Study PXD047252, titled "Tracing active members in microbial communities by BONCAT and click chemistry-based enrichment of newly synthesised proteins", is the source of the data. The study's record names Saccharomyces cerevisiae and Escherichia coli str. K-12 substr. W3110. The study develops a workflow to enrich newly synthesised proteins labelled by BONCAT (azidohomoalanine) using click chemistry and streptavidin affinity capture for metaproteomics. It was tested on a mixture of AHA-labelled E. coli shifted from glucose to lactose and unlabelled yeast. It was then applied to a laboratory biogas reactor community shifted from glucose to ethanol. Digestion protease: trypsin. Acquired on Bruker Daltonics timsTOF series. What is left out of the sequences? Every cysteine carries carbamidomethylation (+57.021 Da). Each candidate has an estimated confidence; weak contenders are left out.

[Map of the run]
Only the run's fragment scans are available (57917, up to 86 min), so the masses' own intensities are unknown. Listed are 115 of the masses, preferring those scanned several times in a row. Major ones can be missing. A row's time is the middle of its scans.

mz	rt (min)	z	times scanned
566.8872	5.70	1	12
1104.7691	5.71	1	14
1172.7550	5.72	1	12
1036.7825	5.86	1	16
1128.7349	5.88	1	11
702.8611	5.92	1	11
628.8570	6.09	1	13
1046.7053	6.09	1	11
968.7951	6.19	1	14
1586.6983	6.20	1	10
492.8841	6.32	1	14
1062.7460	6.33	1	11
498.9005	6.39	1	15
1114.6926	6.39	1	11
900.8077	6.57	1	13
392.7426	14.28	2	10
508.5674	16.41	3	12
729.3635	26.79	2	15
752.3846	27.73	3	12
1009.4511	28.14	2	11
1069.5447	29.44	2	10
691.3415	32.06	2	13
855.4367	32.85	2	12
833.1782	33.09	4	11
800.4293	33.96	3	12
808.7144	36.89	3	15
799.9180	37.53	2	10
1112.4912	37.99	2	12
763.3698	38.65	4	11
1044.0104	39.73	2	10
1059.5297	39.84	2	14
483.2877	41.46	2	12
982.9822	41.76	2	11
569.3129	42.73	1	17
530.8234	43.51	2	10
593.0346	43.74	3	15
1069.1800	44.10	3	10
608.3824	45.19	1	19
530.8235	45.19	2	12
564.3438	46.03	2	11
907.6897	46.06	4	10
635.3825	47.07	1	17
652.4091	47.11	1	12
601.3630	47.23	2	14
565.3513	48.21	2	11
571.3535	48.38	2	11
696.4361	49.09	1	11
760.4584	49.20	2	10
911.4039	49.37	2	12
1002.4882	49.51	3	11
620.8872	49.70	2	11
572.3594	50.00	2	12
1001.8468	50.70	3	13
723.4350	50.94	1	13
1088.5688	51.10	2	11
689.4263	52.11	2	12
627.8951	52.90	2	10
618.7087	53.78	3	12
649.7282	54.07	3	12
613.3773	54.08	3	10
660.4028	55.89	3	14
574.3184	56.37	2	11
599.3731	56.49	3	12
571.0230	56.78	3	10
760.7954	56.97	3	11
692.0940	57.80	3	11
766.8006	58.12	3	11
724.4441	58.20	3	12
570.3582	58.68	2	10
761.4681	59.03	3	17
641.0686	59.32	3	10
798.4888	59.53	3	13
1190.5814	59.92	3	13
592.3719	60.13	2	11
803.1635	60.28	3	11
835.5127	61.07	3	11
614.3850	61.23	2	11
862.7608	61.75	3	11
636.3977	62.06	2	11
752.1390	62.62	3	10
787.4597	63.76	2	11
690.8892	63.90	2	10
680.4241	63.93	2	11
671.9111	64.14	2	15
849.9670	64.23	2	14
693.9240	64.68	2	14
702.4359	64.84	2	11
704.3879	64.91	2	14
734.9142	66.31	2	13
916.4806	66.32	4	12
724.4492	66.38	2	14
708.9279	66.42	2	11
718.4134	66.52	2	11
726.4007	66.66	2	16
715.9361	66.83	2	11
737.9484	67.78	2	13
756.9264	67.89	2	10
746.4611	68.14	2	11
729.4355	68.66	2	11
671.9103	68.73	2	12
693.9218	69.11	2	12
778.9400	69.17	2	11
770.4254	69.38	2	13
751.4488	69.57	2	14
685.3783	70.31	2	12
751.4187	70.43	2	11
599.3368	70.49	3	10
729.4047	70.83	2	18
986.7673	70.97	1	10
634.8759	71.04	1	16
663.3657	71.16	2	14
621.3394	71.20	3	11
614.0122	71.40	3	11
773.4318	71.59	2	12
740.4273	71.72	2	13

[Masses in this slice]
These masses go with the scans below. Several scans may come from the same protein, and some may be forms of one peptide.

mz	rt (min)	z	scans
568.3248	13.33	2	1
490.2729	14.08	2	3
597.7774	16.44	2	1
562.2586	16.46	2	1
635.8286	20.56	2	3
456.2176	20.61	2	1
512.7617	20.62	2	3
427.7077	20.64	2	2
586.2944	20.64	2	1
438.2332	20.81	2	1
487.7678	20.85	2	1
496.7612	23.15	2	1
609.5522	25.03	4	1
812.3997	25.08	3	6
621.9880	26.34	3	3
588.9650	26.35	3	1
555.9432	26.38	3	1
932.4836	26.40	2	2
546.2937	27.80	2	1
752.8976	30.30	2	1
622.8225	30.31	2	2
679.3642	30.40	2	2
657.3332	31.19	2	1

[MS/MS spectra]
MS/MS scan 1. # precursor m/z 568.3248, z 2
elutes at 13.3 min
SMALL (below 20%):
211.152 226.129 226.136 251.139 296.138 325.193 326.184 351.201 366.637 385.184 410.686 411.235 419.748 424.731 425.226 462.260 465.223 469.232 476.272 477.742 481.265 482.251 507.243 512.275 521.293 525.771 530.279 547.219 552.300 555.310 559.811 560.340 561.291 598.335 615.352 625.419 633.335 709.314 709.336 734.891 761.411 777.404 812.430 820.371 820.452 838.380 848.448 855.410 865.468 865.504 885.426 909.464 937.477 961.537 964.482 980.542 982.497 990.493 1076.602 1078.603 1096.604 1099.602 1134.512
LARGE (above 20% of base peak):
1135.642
Matched peaks: y5 = 615.35 | y7 = 865.50 | b4 = 521.29 | b6 = 777.40 | b7 = 848.45 | b7^2 = 424.73 | b8 = 961.54 | b8^2 = 481.27 | y5-17 = 598.34 | a7 = 820.45 | prec-17^2 = 559.81 | prec = 1135.64
Candidate: RNIHQQALR - almost certain

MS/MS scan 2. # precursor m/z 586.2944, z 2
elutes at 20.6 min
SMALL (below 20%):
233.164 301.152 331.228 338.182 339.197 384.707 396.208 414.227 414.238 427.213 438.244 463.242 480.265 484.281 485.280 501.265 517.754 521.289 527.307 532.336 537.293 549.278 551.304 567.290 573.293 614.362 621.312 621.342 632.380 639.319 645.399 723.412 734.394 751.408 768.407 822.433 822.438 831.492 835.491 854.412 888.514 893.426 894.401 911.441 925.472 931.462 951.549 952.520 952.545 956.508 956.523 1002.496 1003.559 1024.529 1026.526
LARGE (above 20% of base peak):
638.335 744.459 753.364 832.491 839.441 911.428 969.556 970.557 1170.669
Matched peaks: y4 = 480.27 | y5 = 551.30 | y6 = 638.34 | y7 = 753.36 | y8 = 854.41 | y9 = 911.43 | y10 = 1024.53 | y4-17 = 463.24 | y6-17 = 621.31 | y9-18 = 893.43 | y9-17 = 894.40 | a2 = 233.16
Candidate: FLGTDSAPHAR - almost certain

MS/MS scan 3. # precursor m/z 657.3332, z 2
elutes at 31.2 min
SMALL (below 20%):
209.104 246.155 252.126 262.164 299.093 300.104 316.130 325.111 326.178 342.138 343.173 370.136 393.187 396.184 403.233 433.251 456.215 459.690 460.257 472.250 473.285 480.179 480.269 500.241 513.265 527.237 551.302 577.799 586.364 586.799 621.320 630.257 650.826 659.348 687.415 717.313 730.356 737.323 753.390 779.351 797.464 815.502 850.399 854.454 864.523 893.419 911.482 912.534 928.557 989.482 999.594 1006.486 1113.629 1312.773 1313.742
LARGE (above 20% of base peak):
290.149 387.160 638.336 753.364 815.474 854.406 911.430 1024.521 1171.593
Relative to scan 2, this peptide measures about 142.08 Da heavier. The peaks in common include that scan's y4, y5, y6, y7, y8, y9 and y10.
Matched peaks: y2 = 246.16 | y4 = 480.27 | y5 = 551.30 | y6 = 638.34 | y7 = 753.36 | y8 = 854.41 | y9 = 911.43 | y9^2 = 456.22 | y10 = 1024.52 | y11 = 1171.59 | b2 = 290.15 | b3 = 403.23 | b4 = 460.26 | y6-17 = 621.32 | y9-18 = 893.42 | int HA = 209.10 | int SAPH = 393.19
Candidate: (carb)-VFLGTDSAPHAR - more likely than not

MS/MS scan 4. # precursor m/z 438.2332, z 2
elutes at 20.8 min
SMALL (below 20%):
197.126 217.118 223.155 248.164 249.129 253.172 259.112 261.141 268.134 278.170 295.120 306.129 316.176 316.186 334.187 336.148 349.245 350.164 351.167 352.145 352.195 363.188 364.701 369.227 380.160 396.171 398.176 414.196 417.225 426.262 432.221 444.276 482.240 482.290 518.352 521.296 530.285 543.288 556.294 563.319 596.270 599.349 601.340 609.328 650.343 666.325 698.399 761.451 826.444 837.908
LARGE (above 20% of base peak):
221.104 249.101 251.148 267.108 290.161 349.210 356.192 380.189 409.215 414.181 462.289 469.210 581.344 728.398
Matched peaks: y2 = 248.16 | y3 = 349.21 | y4 = 462.29 | y5 = 599.35 | y6 = 728.40 | y6^2 = 364.70 | b3 = 414.18 | y4-18 = 444.28 | y5-18 = 581.34 | y6-17^2 = 356.19 | b2-18 = 259.11 | b3-18 = 396.17 | int ITT = 316.19
Candidate: FEHITTK - highly likely

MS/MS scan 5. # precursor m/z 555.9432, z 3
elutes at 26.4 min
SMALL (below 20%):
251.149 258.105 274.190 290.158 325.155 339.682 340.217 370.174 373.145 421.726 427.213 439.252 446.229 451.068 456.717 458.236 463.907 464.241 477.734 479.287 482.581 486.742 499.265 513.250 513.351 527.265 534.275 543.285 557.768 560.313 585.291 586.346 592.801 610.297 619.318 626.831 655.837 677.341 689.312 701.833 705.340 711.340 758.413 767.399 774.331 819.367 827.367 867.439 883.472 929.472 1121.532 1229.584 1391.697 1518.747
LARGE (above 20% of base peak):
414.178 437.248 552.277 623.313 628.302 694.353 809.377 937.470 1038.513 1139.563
Relative to scan 4, the neutral mass is about 790.36 Da heavier. The peaks in common include that scan's b3. Shifted by that mass: that scan's y2 to 1038.51 (y9 here), y3 to 1139.56 (y10 here), y6 to 1518.75 (y13 here).
Matched peaks: y2 = 274.19 | y3 = 437.25 | y4 = 552.28 | y5 = 623.31 | y6 = 694.35 | y7 = 809.38 | y8 = 937.47 | y9 = 1038.51 | y10 = 1139.56 | y11^2 = 626.83 | y12^3 = 463.91 | y13 = 1518.75 | b3 = 414.18 | b4 = 527.27 | b5 = 628.30 | b8^2 = 486.74 | b11 = 1229.58 | y4-18 = 534.28 | b5-18 = 610.30 | b6-18 = 711.34 | b8-18^2 = 477.73 | b9-18^2 = 513.25 | a4 = 499.27 | int HI = 251.15 | y12^3 isotope = 464.24
Candidate: FEHITTKDAADYVR - almost certain

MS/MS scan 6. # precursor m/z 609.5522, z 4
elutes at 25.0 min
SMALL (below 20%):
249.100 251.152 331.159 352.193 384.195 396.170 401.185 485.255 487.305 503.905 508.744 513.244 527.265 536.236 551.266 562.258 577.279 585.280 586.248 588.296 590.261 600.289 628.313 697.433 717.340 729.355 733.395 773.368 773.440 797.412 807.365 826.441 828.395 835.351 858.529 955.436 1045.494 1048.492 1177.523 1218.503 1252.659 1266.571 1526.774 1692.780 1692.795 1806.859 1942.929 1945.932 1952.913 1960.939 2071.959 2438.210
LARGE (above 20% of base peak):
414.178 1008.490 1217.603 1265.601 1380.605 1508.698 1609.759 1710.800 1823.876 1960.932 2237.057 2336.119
Matched peaks: y5 = 590.26 | y8 = 1008.49 | y9^2 = 562.26 | y11 = 1265.60 | y12 = 1380.61 | y13 = 1508.70 | y14 = 1609.76 | y15 = 1710.80 | y16 = 1823.88 | y18^2 = 1045.49 | y19 = 2237.06 | y20 = 2336.12 | b7 = 826.44 | b17 = 1960.94 | y3-17 = 401.19 | y7-17 = 828.40 | y10-17 = 1177.52 | y15-18 = 1692.80 | y16-17 = 1806.86 | y18-18 = 2071.96 | b17-18 = 1942.93 | int FEH = 414.18 | int VFEH = 513.24
Candidate: VVFEHITTKDAADYVRDGNER - almost certain

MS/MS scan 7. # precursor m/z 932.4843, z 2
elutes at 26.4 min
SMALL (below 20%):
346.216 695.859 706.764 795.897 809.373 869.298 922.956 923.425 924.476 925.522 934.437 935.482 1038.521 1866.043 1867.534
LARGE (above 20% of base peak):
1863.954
Matched peaks: y7 = 809.37 | y9 = 1038.52 | b3 = 346.22 | b14^2 = 795.90 | prec = 1863.95
Candidate: VVFEHITTKDAADYVR - highly likely

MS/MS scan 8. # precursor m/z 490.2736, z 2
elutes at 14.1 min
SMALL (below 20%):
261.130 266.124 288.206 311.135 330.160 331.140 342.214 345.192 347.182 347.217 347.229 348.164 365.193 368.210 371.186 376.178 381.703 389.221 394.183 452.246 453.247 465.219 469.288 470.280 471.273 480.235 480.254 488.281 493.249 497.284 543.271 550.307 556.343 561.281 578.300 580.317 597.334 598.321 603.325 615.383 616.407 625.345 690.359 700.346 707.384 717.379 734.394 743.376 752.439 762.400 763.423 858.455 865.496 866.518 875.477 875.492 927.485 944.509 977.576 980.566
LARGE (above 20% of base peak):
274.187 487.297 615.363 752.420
Relative to scan 1, the neutral mass is about 156.10 Da lighter. Recurring here: that scan's y5 and y7. Shifted by that mass: scan 1's b4 to 365.19 (b3 here).
Matched peaks: y2 = 288.21 | y4 = 487.30 | y5 = 615.36 | y6 = 752.42 | y7 = 865.50 | b3 = 365.19 | b4 = 493.25 | y3-17 = 342.21 | y4-18 = 469.29 | y4-17 = 470.28 | y5-17 = 598.32 | b3-18 = 347.18 | b3-17 = 348.16 | int HQ = 266.12 | int HQQ = 394.18 | int HQQA = 465.22
Candidate: NIHQQALR - almost certain

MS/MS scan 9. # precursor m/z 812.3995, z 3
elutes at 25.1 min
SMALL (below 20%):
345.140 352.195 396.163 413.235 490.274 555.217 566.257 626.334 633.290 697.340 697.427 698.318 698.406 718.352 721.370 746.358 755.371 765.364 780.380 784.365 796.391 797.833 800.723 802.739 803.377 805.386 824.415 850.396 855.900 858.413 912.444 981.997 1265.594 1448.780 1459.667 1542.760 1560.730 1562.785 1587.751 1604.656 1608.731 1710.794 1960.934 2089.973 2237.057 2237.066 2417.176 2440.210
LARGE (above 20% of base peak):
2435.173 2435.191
Same neutral mass as scan 6, in a different charge state and at about the same time. Shared peaks include scan 6's y11, y15 and y19.
Matched peaks: y6 = 746.36 | y11 = 1265.59 | y11^2 = 633.29 | y14^2 = 805.39 | y15 = 1710.79 | y15^2 = 855.90 | y16^2 = 912.44 | y17 = 1960.93 | y18 = 2089.97 | y19 = 2237.06 | y14-18^2 = 796.39 | prec = 2435.19
Candidate: VVFEHITTKDAADYVRDGNER - highly likely

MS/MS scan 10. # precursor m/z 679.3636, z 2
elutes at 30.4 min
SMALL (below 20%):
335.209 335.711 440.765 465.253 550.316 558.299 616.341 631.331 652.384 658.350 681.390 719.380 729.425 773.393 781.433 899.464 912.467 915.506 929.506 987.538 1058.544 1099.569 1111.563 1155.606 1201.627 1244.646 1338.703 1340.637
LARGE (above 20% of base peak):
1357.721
Matched peaks: y5^2 = 335.21 | y7 = 929.51 | y7^2 = 465.25 | y9^2 = 558.30 | y10 = 1244.65 | b8 = 899.46 | y5-17 = 652.38 | y6-17 = 781.43 | y7-17 = 912.47 | prec = 1357.72
Candidate: IESVMEPLRQR - highly likely

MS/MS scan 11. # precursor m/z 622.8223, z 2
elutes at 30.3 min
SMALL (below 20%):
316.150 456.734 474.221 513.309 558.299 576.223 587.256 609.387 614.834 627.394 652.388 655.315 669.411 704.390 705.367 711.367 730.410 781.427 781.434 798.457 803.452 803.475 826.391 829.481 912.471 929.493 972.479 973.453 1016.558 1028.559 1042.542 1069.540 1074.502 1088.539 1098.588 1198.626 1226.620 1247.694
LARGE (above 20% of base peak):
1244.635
Matched peaks: y5 = 669.41 | y6 = 798.46 | y7 = 929.49 | y8 = 1028.56 | y9^2 = 558.30 | b3 = 316.15 | b5 = 576.22 | y5-17 = 652.39 | y6-17 = 781.43 | y7-17 = 912.47 | y7-17^2 = 456.73 | prec = 1244.64
Candidate: ESVMEPLRQR - almost certain

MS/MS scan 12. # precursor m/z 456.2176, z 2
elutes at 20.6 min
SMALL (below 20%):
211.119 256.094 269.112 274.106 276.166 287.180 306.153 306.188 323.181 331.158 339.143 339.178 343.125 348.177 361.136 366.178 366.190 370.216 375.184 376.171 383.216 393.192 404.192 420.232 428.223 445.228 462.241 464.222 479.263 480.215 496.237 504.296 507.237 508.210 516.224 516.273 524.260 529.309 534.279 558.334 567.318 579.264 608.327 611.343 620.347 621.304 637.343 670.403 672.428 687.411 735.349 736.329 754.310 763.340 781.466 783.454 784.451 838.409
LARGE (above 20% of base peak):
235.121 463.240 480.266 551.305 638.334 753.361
Relative to scan 2, this peptide measures about 260.15 Da lighter. Shared peaks include scan 2's y4, y5, y6 and y7.
Matched peaks: y3 = 383.22 | y4 = 480.27 | y5 = 551.31 | y6 = 638.33 | y7 = 753.36 | b3 = 274.11 | b4 = 361.14 | y3-17 = 366.19 | y4-17 = 463.24 | y5-17 = 534.28 | y6-17 = 621.30 | y7-18 = 735.35 | y7-17 = 736.33 | b3-18 = 256.09 | b4-18 = 343.13 | int PH = 235.12 | int APH = 306.15
Candidate: GTDSAPHAR - almost certain

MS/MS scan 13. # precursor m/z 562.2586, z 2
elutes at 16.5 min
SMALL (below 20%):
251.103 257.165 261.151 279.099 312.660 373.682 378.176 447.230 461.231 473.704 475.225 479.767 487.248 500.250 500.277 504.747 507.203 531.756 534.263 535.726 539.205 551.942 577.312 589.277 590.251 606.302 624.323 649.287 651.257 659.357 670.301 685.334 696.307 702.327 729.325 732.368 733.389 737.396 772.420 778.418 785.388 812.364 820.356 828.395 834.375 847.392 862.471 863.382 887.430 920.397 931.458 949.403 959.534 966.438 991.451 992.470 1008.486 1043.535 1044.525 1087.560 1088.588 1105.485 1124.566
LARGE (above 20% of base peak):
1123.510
Matched peaks: y4 = 475.23 | y5 = 590.25 | y6^2 = 373.68 | y8 = 1008.49 | y8^2 = 504.75 | b2 = 279.10 | b4 = 534.26 | b5 = 649.29 | b7 = 820.36 | b8 = 949.40 | y6-17 = 729.33 | y7-17 = 828.40 | y8-17 = 991.45 | a2 = 251.10 | prec = 1123.51
Candidate: DYVRDGNER - almost certain

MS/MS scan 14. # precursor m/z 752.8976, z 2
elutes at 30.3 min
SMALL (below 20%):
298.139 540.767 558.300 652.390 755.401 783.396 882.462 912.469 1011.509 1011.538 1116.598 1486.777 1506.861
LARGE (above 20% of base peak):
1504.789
Matched peaks: y9^2 = 558.30 | y5-17 = 652.39 | y7-17 = 912.47 | y8-17 = 1011.54 | prec = 1504.79
Candidate: FIESVMEPLRQR - about even

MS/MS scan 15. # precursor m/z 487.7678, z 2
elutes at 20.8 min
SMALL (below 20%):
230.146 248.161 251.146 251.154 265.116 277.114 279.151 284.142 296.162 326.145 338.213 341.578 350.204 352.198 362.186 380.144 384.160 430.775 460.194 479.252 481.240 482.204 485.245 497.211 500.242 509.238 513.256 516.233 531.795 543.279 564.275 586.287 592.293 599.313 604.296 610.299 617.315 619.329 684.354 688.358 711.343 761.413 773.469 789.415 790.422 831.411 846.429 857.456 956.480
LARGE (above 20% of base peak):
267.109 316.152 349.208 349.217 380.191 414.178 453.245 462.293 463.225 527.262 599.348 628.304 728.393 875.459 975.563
Against scan 4, this peptide measures about 99.07 Da heavier. Recurring here: scan 4's y2, y3, y4, y5 and y6.
Matched peaks: y2 = 248.16 | y3 = 349.21 | y4 = 462.29 | y5 = 599.35 | y6 = 728.39 | y7 = 875.46 | y2-18 = 230.15 | y7-18 = 857.46 | prec-17^2 = 479.25 | int HIT = 352.20 | int EHI = 380.19 | int FEH = 414.18 | int HITT = 453.25 | int EHIT = 481.24 | int FEHI = 527.26
Candidate: VFEHITTK - almost certain

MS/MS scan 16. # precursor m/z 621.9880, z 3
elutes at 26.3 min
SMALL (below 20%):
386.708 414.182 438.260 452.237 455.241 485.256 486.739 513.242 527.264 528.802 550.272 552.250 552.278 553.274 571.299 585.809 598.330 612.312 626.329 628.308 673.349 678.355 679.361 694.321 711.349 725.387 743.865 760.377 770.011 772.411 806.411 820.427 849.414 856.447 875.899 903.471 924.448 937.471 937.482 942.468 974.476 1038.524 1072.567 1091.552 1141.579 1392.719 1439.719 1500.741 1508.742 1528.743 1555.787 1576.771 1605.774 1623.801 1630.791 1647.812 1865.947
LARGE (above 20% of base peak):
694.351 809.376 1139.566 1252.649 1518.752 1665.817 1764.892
Relative to scan 5, this peptide measures about 198.13 Da heavier. Shared peaks include that scan's y4, y6, y7, y8, y9, y10 and y13. Shifted by that mass, divided by the ion's charge: scan 5's b3 to 612.31 (b5 here), b8^2 to 585.81 (b10^2 here).
Matched peaks: y4 = 552.28 | y6 = 694.35 | y7 = 809.38 | y8 = 937.47 | y9 = 1038.52 | y10 = 1139.57 | y11 = 1252.65 | y13 = 1518.75 | y14 = 1665.82 | y15 = 1764.89 | b5 = 612.31 | b10^2 = 585.81 | y13-18 = 1500.74 | y14-18 = 1647.81 | b8-18^2 = 455.24 | int VFEH = 513.24
Candidate: VVFEHITTKDAADYVR - almost certain

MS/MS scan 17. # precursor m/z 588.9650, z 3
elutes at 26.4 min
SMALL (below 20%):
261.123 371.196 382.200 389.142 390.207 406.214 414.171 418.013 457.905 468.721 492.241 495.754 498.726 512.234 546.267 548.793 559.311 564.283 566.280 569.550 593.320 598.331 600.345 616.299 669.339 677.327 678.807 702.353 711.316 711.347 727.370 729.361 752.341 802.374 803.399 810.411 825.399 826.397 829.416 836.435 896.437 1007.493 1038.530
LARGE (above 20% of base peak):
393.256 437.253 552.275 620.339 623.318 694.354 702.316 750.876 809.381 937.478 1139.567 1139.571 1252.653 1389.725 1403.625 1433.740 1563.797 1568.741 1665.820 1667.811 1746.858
Compared with scan 5, the neutral mass is about 99.07 Da heavier. Shared peaks include scan 5's y3, y4, y5, y6, y7, y8, y9 and y10. Shifted by that mass: scan 5's b5 to 727.37 (b6 here).
Matched peaks: y3 = 437.25 | y4 = 552.28 | y5 = 623.32 | y6 = 694.35 | y7 = 809.38 | y8 = 937.48 | y9 = 1038.53 | y10 = 1139.57 | y11 = 1252.65 | y12 = 1389.73 | y14 = 1665.82 | b6 = 727.37 | y6-17 = 677.33 | y13-18^2 = 750.88 | b7-18 = 810.41
Candidate: VFEHITTKDAADYVR - almost certain

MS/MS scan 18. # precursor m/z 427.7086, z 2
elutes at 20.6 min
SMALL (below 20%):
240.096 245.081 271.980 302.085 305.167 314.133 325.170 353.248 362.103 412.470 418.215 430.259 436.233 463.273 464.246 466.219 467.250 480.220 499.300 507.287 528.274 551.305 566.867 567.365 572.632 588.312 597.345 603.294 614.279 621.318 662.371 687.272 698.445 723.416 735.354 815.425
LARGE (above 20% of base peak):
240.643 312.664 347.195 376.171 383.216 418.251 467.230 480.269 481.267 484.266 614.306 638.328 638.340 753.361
Compared with scan 12, this peptide measures about 57.02 Da lighter. Shared peaks include scan 12's y3, y4, y5, y6 and y7.
Matched peaks: y3 = 383.22 | y4 = 480.27 | y5 = 551.31 | y6 = 638.34 | y7 = 753.36 | y6-17 = 621.32 | y7-18 = 735.35
Candidate: TDSAPHAR - almost certain

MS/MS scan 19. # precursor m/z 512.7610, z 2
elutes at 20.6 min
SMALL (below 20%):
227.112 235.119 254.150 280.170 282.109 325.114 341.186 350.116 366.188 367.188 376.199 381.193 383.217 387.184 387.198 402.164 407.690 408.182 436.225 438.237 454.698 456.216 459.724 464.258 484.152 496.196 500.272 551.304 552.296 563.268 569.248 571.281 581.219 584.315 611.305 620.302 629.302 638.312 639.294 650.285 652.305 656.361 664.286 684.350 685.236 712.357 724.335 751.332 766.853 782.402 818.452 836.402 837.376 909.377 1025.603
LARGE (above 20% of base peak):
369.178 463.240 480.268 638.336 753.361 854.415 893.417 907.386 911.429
Against scan 12, the neutral mass is about 113.09 Da heavier. Shared peaks include scan 12's y3, y4, y5, y6 and y7. Shifted by that mass: that scan's b3 to 387.18 (b4 here).
Matched peaks: y3 = 383.22 | y4 = 480.27 | y5 = 551.30 | y6 = 638.34 | y7 = 753.36 | y8 = 854.42 | y9 = 911.43 | y9^2 = 456.22 | b4 = 387.18 | y3-17 = 366.19 | y4-17 = 463.24 | y8-18 = 836.40 | y8-17 = 837.38 | y9-18 = 893.42 | b3-18 = 254.15 | b4-18 = 369.18 | int PH = 235.12
Candidate: LGTDSAPHAR - almost certain

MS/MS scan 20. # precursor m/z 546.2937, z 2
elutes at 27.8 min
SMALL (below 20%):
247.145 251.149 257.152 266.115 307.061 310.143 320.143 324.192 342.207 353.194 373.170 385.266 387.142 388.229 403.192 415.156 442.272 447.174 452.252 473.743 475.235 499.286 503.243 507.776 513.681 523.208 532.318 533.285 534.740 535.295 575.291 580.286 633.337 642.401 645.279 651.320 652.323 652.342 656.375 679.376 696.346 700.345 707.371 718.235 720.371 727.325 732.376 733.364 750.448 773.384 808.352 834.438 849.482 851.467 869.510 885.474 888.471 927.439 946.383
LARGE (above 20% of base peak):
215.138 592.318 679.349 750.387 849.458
Matched peaks: y3 = 388.23 | y4 = 535.30 | y5 = 592.32 | y6 = 679.35 | y7 = 750.39 | y8 = 849.46 | y5-17 = 575.29 | y7-18 = 732.38 | y7-17 = 733.36 | b3-18 = 324.19 | a2 = 215.14
Candidate: ELVASGFNRV - almost certain

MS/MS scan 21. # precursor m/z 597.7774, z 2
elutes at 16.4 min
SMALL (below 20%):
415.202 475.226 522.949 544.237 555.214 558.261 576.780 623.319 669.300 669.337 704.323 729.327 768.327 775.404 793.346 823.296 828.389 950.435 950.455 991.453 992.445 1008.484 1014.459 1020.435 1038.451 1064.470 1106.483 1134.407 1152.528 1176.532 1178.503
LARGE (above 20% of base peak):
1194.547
Against scan 13, the neutral mass is about 71.04 Da heavier. The peaks in common include that scan's y4 and y8. Shifted by that mass: scan 13's b8 to 1020.44 (b9 here).
Matched peaks: y4 = 475.23 | y8 = 1008.48 | b9 = 1020.44 | y6-17 = 729.33 | y7-17 = 828.39 | y8-17 = 991.45 | y9-17 = 1106.48 | a9 = 992.45 | prec = 1194.55
Candidate: ADYVRDGNER - highly likely

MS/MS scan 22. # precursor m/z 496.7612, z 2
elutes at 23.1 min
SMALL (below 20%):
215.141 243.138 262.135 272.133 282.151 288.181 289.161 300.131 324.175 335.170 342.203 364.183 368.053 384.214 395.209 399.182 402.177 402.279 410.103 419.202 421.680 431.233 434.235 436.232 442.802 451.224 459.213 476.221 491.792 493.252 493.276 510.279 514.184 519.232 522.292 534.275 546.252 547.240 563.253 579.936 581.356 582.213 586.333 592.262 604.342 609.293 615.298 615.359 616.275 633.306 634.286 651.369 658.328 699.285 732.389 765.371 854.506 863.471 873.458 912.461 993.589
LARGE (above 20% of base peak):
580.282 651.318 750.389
Against scan 20, the neutral mass is about 99.06 Da lighter. Shifted by that mass: that scan's y3 to 289.16 (y2 here), y4 to 436.23 (y3 here), y5 to 493.25 (y4 here), y6 to 580.28 (y5 here), y7 to 651.32 (y6 here).
Matched peaks: y2 = 289.16 | y3 = 436.23 | y4 = 493.25 | y5 = 580.28 | y6 = 651.32 | y7 = 750.39 | y8 = 863.47 | b2 = 243.14 | b3 = 342.20 | y2-17 = 272.13 | y3-17 = 419.20 | y4-17 = 476.22 | y5-17 = 563.25 | y6-18 = 633.31 | y6-17 = 634.29 | y7-18 = 732.39 | a2 = 215.14
Candidate: ELVASGFNR - almost certain

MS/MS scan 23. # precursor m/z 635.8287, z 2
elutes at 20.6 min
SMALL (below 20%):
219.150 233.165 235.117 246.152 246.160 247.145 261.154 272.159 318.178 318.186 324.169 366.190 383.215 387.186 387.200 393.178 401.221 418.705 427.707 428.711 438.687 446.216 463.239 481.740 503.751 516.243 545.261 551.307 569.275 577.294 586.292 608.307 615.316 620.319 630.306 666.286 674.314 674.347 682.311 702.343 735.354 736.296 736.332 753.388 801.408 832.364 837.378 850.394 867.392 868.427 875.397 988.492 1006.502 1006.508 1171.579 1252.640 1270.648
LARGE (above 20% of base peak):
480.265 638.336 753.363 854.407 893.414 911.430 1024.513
Against scan 2, this peptide measures about 99.07 Da heavier. The peaks in common include that scan's y4, y5, y6, y7, y8, y9 and y10.
Matched peaks: y2 = 246.16 | y3 = 383.22 | y4 = 480.27 | y5 = 551.31 | y6 = 638.34 | y7 = 753.36 | y8 = 854.41 | y8^2 = 427.71 | y9 = 911.43 | y10 = 1024.51 | y11 = 1171.58 | y11^2 = 586.29 | b2 = 247.15 | y3-17 = 366.19 | y4-17 = 463.24 | y6-18 = 620.32 | y7-18 = 735.35 | y7-17 = 736.33 | y8-17 = 837.38 | y8-18^2 = 418.71 | y9-18 = 893.41 | y10-18 = 1006.51 | y10-18^2 = 503.75 | y11-18^2 = 577.29 | b6-18 = 615.32 | b7-18 = 702.34 | a2 = 219.15 | prec = 1270.65 | int PH = 235.12 | int LGT = 272.16 | int FLG = 318.18 | int LGTD = 387.19
Candidate: VFLGTDSAPHAR - almost certain

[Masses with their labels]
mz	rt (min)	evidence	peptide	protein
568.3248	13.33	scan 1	RNIHQQALR	pyrC
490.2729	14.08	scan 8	NIHQQALR	pyrC
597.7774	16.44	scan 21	ADYVRDGNER	pyrC
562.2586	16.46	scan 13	DYVRDGNER	pyrC
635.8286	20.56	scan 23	VFLGTDSAPHAR	pyrC
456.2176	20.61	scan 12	GTDSAPHAR	pyrC
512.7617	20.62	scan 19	LGTDSAPHAR	pyrC
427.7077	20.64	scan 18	TDSAPHAR	pyrC
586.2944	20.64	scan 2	FLGTDSAPHAR	pyrC
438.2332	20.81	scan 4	FEHITTK	pyrC
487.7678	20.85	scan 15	VFEHITTK	pyrC
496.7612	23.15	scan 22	ELVASGFNR	pyrC
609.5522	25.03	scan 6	VVFEHITTKDAADYVRDGNER	pyrC
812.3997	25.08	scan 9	VVFEHITTKDAADYVRDGNER	pyrC
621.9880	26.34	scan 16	VVFEHITTKDAADYVR	pyrC
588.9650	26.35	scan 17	VFEHITTKDAADYVR	pyrC
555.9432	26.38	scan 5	FEHITTKDAADYVR	pyrC
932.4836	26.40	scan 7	VVFEHITTKDAADYVR	pyrC
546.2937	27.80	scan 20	ELVASGFNRV	pyrC
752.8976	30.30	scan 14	FIESVMEPLRQR (uncertain)	pyrC, if the peptide is right
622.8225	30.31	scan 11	ESVMEPLRQR	pyrC
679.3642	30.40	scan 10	IESVMEPLRQR	pyrC
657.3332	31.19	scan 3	(carb)-VFLGTDSAPHAR (uncertain)	pyrC, if the peptide is right

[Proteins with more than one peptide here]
- Scans 1, 2, 4, 5, 6, 7, 8, 9, 10, 11, 12, 13, 15, 16, 17, 18, 19, 20, 21, 22 and 23: 19 peptides of Dihydroorotase (pyrC, P05020). These scans cover residues 158-168, 174-194 and 228-257 of its 348 residues. Scans 3 and 14 may belong here too.